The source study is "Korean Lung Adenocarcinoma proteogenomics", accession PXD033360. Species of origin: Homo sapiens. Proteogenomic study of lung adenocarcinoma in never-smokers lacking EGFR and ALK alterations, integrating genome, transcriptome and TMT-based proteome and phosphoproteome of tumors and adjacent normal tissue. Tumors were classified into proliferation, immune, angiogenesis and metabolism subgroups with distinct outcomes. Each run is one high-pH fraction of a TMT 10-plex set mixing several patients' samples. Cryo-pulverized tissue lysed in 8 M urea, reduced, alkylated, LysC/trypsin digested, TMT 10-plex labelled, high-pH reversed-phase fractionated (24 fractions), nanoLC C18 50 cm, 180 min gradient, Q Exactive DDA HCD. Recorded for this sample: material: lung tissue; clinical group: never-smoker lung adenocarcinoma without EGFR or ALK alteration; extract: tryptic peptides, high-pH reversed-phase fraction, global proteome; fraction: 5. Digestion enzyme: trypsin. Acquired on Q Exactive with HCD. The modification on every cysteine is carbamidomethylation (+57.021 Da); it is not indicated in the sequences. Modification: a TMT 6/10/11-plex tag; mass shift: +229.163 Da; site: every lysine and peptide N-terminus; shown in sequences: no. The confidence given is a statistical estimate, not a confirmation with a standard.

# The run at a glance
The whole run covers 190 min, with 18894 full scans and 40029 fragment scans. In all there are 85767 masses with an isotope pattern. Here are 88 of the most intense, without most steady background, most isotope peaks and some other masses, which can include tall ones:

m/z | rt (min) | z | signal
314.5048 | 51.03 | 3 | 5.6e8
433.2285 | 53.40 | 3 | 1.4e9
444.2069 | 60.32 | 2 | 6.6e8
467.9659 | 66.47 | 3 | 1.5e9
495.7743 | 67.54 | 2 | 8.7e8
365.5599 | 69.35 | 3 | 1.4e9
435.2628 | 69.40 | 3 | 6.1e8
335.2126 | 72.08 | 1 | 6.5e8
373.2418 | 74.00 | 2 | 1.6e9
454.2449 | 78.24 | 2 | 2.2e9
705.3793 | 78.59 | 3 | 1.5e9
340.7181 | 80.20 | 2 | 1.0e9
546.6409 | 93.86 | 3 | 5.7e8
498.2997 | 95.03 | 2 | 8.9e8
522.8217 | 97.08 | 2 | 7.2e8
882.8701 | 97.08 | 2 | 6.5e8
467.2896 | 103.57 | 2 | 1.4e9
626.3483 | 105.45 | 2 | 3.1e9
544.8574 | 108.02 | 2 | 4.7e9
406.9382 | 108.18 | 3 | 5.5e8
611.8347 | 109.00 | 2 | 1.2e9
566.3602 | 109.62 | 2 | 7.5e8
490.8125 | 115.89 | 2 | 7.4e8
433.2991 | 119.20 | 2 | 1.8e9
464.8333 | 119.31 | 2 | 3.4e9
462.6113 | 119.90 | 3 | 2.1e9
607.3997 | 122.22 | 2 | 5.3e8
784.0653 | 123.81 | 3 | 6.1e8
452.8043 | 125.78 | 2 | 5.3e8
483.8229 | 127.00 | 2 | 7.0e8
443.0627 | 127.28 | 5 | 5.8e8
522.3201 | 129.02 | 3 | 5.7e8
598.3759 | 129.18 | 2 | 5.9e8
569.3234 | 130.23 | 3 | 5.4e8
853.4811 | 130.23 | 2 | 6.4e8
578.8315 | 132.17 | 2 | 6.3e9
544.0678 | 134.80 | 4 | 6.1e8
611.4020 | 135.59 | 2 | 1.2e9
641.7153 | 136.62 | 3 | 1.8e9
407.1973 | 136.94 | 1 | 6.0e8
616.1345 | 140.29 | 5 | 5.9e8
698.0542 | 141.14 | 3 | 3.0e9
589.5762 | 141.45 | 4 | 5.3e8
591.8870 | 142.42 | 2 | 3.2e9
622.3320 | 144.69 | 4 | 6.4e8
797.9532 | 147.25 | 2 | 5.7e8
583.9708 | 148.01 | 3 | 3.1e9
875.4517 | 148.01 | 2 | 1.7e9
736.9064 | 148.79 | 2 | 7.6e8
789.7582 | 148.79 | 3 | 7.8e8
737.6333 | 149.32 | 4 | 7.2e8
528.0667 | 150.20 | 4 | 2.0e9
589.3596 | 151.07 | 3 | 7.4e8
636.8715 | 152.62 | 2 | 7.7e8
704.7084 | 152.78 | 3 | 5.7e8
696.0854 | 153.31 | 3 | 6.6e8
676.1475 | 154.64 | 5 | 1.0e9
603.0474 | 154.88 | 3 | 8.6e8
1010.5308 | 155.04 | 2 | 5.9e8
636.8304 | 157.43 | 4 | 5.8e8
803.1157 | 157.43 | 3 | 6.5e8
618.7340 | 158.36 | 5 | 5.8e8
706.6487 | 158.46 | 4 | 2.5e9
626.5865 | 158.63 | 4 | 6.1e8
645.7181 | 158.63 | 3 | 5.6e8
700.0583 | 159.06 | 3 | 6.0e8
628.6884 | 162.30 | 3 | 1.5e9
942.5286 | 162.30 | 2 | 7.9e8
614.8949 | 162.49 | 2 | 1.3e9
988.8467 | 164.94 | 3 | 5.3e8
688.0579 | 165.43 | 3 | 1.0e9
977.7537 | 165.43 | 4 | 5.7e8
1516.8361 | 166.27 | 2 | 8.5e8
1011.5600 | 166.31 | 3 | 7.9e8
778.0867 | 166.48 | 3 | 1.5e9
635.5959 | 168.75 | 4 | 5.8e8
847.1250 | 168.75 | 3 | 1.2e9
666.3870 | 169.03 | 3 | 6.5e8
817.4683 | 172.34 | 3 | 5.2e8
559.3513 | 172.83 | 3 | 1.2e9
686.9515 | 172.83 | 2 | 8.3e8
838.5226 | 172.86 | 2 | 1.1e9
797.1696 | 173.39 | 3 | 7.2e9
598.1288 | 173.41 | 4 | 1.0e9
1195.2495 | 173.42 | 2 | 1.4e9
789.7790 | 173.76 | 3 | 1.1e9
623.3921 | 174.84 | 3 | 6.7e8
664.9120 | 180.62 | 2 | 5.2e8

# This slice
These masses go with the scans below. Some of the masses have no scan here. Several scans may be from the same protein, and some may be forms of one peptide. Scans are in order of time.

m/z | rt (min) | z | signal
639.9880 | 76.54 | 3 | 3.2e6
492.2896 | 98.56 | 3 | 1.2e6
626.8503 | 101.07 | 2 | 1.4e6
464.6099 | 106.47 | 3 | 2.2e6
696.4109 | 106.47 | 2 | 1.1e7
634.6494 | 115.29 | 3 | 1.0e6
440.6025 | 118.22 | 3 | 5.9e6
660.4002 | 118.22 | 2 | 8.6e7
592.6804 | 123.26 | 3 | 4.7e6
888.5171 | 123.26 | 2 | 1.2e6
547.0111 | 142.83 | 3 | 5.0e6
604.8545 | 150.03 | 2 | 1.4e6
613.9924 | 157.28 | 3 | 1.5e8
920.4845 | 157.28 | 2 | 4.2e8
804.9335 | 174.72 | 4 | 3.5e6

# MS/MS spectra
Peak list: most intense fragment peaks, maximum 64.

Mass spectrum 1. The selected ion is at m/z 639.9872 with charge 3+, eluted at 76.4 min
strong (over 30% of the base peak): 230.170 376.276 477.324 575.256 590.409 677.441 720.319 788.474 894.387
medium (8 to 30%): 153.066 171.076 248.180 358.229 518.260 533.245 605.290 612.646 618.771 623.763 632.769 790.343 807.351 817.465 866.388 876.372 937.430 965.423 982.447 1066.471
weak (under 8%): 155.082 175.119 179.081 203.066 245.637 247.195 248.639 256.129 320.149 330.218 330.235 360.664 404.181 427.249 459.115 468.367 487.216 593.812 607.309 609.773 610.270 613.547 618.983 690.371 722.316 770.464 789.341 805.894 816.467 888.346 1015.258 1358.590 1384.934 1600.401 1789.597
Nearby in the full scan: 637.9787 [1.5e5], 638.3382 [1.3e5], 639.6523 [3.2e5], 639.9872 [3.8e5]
Possible peptides:
1) QCSDSSAM[Oxidation]ESLTK | 0.90
Source protein: Stalled ribosome sensor GCN1 (GCN1, Q92616)
Peak assignments: int. SD at 203.07; cleaved tag at 230.17; y4-H2O²⁺ at 330.22; a1 at 330.24; b1 at 358.23; y1 at 376.28; y2 at 477.32; b2 at 518.26; y3 at 590.41; b3 at 605.29; y4 at 677.44; b4 at 720.32; y5-H2O at 788.47; b5-H2O at 789.34; b5 at 807.35; a6 at 866.39; b6-H2O at 876.37; b6 at 894.39; a7 at 937.43; b7 at 965.42

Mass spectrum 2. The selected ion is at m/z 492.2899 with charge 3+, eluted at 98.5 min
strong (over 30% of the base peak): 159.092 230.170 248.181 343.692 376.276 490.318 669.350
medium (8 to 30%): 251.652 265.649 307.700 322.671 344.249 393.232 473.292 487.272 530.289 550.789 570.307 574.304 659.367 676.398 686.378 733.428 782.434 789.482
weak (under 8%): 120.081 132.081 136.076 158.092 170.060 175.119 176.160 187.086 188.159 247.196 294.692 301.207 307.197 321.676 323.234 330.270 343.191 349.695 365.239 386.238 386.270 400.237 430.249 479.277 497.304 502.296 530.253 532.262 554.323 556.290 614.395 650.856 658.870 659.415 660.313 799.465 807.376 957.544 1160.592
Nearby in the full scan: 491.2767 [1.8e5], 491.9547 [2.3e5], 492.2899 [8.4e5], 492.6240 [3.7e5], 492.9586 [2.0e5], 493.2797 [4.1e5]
Possible peptides:
1) RQGDIWNK | 0.99
Source protein: Stalled ribosome sensor GCN1 (GCN1, Q92616)
Peak assignments: W immonium at 159.09; cleaved tag at 230.17; b4²⁺ at 343.69; y1 at 376.28; b1 at 386.27; b5²⁺ at 400.24; y2-NH3 at 473.29; y2 at 490.32; b2-NH3 at 497.30; b3-NH3 at 554.32; y3-NH3 at 659.37; b4-NH3 at 669.35; y3 at 676.40; b4 at 686.38; b5-NH3 at 782.43; y4 at 789.48; b5 at 799.47

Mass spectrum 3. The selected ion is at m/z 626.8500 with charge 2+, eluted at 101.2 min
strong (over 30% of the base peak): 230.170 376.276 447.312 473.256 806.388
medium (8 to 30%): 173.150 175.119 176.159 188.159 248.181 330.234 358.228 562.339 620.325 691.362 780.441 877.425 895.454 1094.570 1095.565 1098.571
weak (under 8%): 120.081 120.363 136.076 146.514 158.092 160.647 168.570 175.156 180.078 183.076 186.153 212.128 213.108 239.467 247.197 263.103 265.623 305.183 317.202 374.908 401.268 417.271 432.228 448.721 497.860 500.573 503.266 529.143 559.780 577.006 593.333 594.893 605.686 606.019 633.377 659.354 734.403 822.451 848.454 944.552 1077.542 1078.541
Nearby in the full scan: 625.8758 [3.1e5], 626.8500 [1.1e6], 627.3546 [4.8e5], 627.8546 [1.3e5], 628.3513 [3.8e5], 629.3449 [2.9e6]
Possible peptides:
1) QDFADAK | 0.99
Source protein: ATPase MORC2 (MORC2, Q9Y6X9)
Peak assignments: F immonium at 120.08; cleaved tag at 230.17; int. DF at 263.10; a1 at 330.23; b1 at 358.23; y1 at 376.28; y2 at 447.31; b2 at 473.26; y3 at 562.34; b3 at 620.33; y4 at 633.38; b4 at 691.36; y5 at 780.44; b5 at 806.39; b6 at 877.43

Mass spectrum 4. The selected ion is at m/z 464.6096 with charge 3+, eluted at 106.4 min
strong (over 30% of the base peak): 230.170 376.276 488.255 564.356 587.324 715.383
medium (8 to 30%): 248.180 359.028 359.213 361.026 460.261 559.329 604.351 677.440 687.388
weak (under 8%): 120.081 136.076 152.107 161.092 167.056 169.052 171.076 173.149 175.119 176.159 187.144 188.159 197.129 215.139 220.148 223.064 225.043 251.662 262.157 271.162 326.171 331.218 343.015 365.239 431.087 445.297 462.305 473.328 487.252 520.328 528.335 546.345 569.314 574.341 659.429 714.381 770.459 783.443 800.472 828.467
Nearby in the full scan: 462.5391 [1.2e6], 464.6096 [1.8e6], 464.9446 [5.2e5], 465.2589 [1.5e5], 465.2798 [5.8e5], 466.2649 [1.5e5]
Possible peptides:
1) EEVQLTSK | 0.99
Source protein: Stalled ribosome sensor GCN1 (GCN1, Q92616)
Peak assignments: int. LT-CO at 187.14; int. LT-H2O at 197.13; int. LT at 215.14; cleaved tag at 230.17; a1 at 331.22; b1 at 359.21; y1 at 376.28; y2-H2O at 445.30; a2 at 460.26; b2 at 488.26; y3-H2O at 546.35; a3 at 559.33; y3 at 564.36; b3-H2O at 569.31; b3 at 587.32; y4-H2O at 659.43; y4 at 677.44; a4 at 687.39; b4 at 715.38; a5 at 800.47; b5 at 828.47

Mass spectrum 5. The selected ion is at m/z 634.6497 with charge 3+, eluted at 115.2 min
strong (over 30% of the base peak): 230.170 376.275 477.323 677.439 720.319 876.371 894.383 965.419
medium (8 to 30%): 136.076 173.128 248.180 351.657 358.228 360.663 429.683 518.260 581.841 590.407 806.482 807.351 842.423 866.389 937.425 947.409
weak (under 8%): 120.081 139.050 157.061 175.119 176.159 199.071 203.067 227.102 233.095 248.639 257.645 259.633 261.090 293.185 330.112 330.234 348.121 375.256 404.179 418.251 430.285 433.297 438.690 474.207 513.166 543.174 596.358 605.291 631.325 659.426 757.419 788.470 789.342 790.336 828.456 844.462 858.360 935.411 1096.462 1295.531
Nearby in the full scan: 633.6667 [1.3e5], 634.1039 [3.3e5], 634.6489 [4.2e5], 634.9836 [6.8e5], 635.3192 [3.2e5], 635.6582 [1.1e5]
Compared with scan 1, the neutral mass is about 16.01 Da lighter. Shared peaks include scan 1's b4, b5, b6, b7, y1, y2, y3 and y4.
Possible peptides:
1) QCSDSSAMESLTK | 0.99
Source protein: Stalled ribosome sensor GCN1 (GCN1, Q92616)
Peak assignments: int. SD at 203.07; cleaved tag at 230.17; int. ME-CO at 233.10; int. ME at 261.09; int. MES-H2O at 330.11; a1 at 330.23; int. MES at 348.12; b1 at 358.23; y1 at 376.28; y2 at 477.32; b2 at 518.26; y3 at 590.41; b3 at 605.29; y4-H2O at 659.43; y4 at 677.44; b4 at 720.32; y5-H2O at 788.47; b5-H2O at 789.34; y5 at 806.48; b5 at 807.35; a6 at 866.39; b6-H2O at 876.37; b6 at 894.38; a7 at 937.43; b7-H2O at 947.41; b7 at 965.42; b8 at 1096.46

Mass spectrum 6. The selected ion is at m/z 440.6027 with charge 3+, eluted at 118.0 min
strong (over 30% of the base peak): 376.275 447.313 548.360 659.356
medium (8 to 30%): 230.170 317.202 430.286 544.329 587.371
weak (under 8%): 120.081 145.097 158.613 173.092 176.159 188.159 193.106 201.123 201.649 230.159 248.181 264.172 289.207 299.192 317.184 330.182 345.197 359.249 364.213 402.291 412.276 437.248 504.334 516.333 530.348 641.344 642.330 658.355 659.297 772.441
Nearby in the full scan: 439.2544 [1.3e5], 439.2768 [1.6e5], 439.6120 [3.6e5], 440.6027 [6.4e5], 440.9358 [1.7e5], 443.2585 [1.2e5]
Possible peptides:
1) SLNDITAK | 0.99
Source protein: ATP synthase peripheral stalk subunit OSCP, mitochondrial (ATP5PO, P48047)
Peak assignments: int. TA-CO at 145.10; int. TA at 173.09; cleaved tag at 230.17; a1 at 289.21; b1 at 317.20; y1-NH3 at 359.25; y1 at 376.28; a2 at 402.29; b2-H2O at 412.28; b2 at 430.29; y6-NH3²⁺ at 437.25; y2 at 447.31; a3 at 516.33; y3-H2O at 530.35; b3 at 544.33; y3 at 548.36; b4-H2O at 641.34; b4-NH3 at 642.33; b4 at 659.36; b5 at 772.44

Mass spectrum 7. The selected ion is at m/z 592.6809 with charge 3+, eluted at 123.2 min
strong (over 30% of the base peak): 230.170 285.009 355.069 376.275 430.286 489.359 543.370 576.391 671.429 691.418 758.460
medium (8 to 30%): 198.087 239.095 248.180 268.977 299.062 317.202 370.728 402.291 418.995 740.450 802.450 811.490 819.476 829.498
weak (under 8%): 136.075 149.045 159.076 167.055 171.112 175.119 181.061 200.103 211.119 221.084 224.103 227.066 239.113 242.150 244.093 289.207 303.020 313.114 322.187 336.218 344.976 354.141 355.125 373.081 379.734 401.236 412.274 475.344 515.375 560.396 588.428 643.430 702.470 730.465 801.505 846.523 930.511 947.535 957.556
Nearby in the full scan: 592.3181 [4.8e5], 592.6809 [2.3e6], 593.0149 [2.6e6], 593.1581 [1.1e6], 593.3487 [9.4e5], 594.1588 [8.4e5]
Possible peptides:
1) SIIQSAQQDSIK | 0.99
Source protein: Stalled ribosome sensor GCN1 (GCN1, Q92616)
Peak assignments: int. SA at 159.08; int. AQ at 200.10; cleaved tag at 230.17; int. IQ at 242.15; int. QD at 244.09; a1 at 289.21; b1 at 317.20; y1 at 376.28; y5-H2O²⁺ at 401.24; a2 at 402.29; b2-H2O at 412.27; b2 at 430.29; y2 at 489.36; a3 at 515.38; b3 at 543.37; y3 at 576.39; a4 at 643.43; b4 at 671.43; y4 at 691.42; a5 at 730.47; b5-H2O at 740.45; b5 at 758.46; a6 at 801.51; y5-NH3 at 802.45; b6-H2O at 811.49; y5 at 819.48; b6 at 829.50; y6-NH3 at 930.51; y6 at 947.54; b7 at 957.56

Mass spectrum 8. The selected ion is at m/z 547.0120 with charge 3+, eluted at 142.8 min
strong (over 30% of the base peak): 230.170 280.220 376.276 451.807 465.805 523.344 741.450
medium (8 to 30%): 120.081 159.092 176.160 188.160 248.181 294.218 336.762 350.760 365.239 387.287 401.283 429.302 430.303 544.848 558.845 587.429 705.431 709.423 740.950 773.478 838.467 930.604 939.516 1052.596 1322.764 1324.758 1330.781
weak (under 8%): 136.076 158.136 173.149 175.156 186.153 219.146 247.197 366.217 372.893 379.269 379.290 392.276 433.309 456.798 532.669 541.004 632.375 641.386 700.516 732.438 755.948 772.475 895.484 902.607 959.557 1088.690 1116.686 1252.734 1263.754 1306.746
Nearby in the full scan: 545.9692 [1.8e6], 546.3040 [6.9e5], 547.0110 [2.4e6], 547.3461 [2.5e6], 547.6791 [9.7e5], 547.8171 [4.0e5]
Possible peptides:
1) KLTEWFK | 0.99
Source protein: Stalled ribosome sensor GCN1 (GCN1, Q92616)
Peak assignments: F immonium at 120.08; W immonium at 159.09; cleaved tag at 230.17; b1²⁺ at 294.22; b2²⁺ at 350.76; y1 at 376.28; b3-H2O²⁺ at 392.28; b3²⁺ at 401.28; b4-H2O²⁺ at 456.80; b4²⁺ at 465.81; y2 at 523.34; parent-H2O³⁺ at 541.00; b5²⁺ at 558.85; b1 at 587.43; b6²⁺ at 632.38; b2 at 700.52; y3 at 709.42; y4 at 838.47; a4 at 902.61; b4 at 930.60; y5 at 939.52; y6 at 1052.60; a5 at 1088.69; b5 at 1116.69; b6 at 1263.75

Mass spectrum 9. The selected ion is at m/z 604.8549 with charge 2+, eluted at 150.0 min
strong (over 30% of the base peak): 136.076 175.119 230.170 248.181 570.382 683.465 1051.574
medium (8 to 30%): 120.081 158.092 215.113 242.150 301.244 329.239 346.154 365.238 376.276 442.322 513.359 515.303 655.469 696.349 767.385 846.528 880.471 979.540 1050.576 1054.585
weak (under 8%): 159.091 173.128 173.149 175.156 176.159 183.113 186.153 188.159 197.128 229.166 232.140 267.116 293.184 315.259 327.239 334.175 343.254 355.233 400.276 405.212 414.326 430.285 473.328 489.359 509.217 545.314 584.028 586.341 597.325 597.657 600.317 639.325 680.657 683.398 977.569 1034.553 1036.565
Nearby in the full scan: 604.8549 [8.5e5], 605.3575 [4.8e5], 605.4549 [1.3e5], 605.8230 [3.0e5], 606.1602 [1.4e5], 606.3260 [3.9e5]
Possible peptides:
1) VLAGLYMGR | 0.99
Source protein: Stalled ribosome sensor GCN1 (GCN1, Q92616)
Peak assignments: Y immonium at 136.08; y1-NH3 at 158.09; y1 at 175.12; y2-NH3 at 215.11; cleaved tag at 230.17; y2 at 232.14; int. LAG at 242.15; a1 at 301.24; b1 at 329.24; int. GLY at 334.18; y3-NH3 at 346.15; int. LAGL at 355.23; int. AGLY at 405.21; a2 at 414.33; b2 at 442.32; y4-NH3 at 509.22; b3 at 513.36; b4 at 570.38; y5 at 639.33; a5 at 655.47; b5 at 683.47; y6 at 696.35; y7 at 767.39; b6 at 846.53; y8 at 880.47; b7 at 977.57

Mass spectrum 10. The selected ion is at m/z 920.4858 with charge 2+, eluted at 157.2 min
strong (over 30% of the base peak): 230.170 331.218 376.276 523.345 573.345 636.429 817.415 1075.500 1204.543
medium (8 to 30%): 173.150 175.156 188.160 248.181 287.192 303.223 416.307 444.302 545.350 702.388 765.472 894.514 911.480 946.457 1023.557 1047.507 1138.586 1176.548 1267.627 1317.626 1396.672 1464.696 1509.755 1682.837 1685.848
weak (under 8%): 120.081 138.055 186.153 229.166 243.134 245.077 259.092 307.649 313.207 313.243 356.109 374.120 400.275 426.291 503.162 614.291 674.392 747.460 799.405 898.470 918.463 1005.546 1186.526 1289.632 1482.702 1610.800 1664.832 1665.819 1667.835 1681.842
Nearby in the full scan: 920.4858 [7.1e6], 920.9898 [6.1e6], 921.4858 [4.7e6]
Possible peptides:
1) TLEEDEEELFK | 0.99
Source protein: Ran-specific GTPase-activating protein (RANBP1, P43487)
Peak assignments: F immonium at 120.08; cleaved tag at 230.17; int. LE at 243.13; int. ED at 245.08; int. EE at 259.09; a1 at 303.22; b1 at 331.22; int. EED-H2O at 356.11; int. EED at 374.12; y1 at 376.28; a2 at 416.31; b2-H2O at 426.29; b2 at 444.30; int. EEDE at 503.16; y2 at 523.35; a3 at 545.35; b3 at 573.35; y3 at 636.43; a4 at 674.39; b4 at 702.39; y4-H2O at 747.46; y4 at 765.47; b5-H2O at 799.41; b5 at 817.42; y5 at 894.51; parent-H2O²⁺ at 911.48; a6 at 918.46; b6 at 946.46; y6-H2O at 1005.55; y6 at 1023.56; a7 at 1047.51; b7 at 1075.50; y7 at 1138.59; a8 at 1176.55; b8-H2O at 1186.53; b8 at 1204.54; y8 at 1267.63; a9 at 1289.63; b9 at 1317.63; y9 at 1396.67; b10 at 1464.70; y10 at 1509.76

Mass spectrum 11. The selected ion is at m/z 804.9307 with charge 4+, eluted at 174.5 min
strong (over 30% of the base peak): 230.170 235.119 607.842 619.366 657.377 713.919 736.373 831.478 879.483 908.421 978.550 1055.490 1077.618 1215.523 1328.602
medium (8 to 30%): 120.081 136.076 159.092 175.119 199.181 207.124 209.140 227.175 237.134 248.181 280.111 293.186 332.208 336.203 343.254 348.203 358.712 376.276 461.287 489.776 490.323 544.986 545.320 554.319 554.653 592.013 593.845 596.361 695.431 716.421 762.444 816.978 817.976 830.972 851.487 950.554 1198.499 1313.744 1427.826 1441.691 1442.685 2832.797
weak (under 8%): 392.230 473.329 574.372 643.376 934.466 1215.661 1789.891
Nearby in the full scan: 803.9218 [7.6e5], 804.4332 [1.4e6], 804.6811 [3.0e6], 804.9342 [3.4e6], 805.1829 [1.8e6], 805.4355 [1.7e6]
Possible peptides:
1) LFEPYVVHVLPHLLLCFGDGNQYVR picked at isotope +2 | 0.99
Source protein: Stalled ribosome sensor GCN1 (GCN1, Q92616)
Peak assignments: F immonium at 120.08; Y immonium at 136.08; y1 at 175.12; int. LL-CO at 199.18; int. PH-CO at 207.12; int. VH-CO at 209.14; int. LL at 227.18; cleaved tag at 230.17; int. PH at 235.12; int. VH at 237.13; int. VVH at 336.20; b1 at 343.25; int. LPH at 348.20; int. LPHL at 461.29; b2 at 490.32; b12³⁺ at 554.32; b12³⁺ 13C at 554.65; int. PHLLL at 574.37; b13³⁺ at 592.01; b8²⁺ at 607.84; b3 at 619.37; b9²⁺ at 657.38; b10²⁺ at 713.92; b4 at 716.42; y6 at 736.37; b11²⁺ at 762.44; b12²⁺ at 830.97; b12²⁺ 13C at 831.48; a5 at 851.49; b5 at 879.48; y8 at 908.42; a6 at 950.55; b6 at 978.55; y9 at 1055.49; b7 at 1077.62; y10-NH3 at 1198.50; y10 at 1215.52; b9 at 1313.74; y11 at 1328.60; y12 at 1441.69; y12 13C at 1442.69

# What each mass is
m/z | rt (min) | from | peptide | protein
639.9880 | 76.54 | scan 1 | QCSDSSAM[Oxidation]ESLTK | GCN1
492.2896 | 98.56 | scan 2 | RQGDIWNK | GCN1
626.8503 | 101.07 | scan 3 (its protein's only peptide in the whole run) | QDFADAK | MORC2 (rests on one peptide)
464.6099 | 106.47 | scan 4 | EEVQLTSK | GCN1
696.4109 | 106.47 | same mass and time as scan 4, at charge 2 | EEVQLTSK | GCN1
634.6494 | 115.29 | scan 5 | QCSDSSAMESLTK | GCN1
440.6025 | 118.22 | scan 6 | SLNDITAK | ATP5PO
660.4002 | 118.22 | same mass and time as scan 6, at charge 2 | SLNDITAK | ATP5PO
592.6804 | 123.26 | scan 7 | SIIQSAQQDSIK | GCN1
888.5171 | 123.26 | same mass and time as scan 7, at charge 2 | SIIQSAQQDSIK | GCN1
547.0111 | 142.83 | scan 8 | KLTEWFK | GCN1
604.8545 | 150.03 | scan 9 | VLAGLYMGR | GCN1
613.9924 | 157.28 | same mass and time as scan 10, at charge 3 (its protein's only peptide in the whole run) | TLEEDEEELFK | RANBP1 (rests on one peptide)
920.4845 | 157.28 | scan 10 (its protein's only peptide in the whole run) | TLEEDEEELFK | RANBP1 (rests on one peptide)
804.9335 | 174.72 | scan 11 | LFEPYVVHVLPHLLLCFGDGNQYVR picked at isotope +2 | GCN1

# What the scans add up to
- Scans 1, 2, 4, 5, 7, 8, 9 and 11: 7 peptides of Stalled ribosome sensor GCN1 (GCN1, Q92616). These scans cover residues 134-141, 328-340, 424-430, 777-788, 822-829, 1452-1476 and 1885-1893 of its 2671 residues.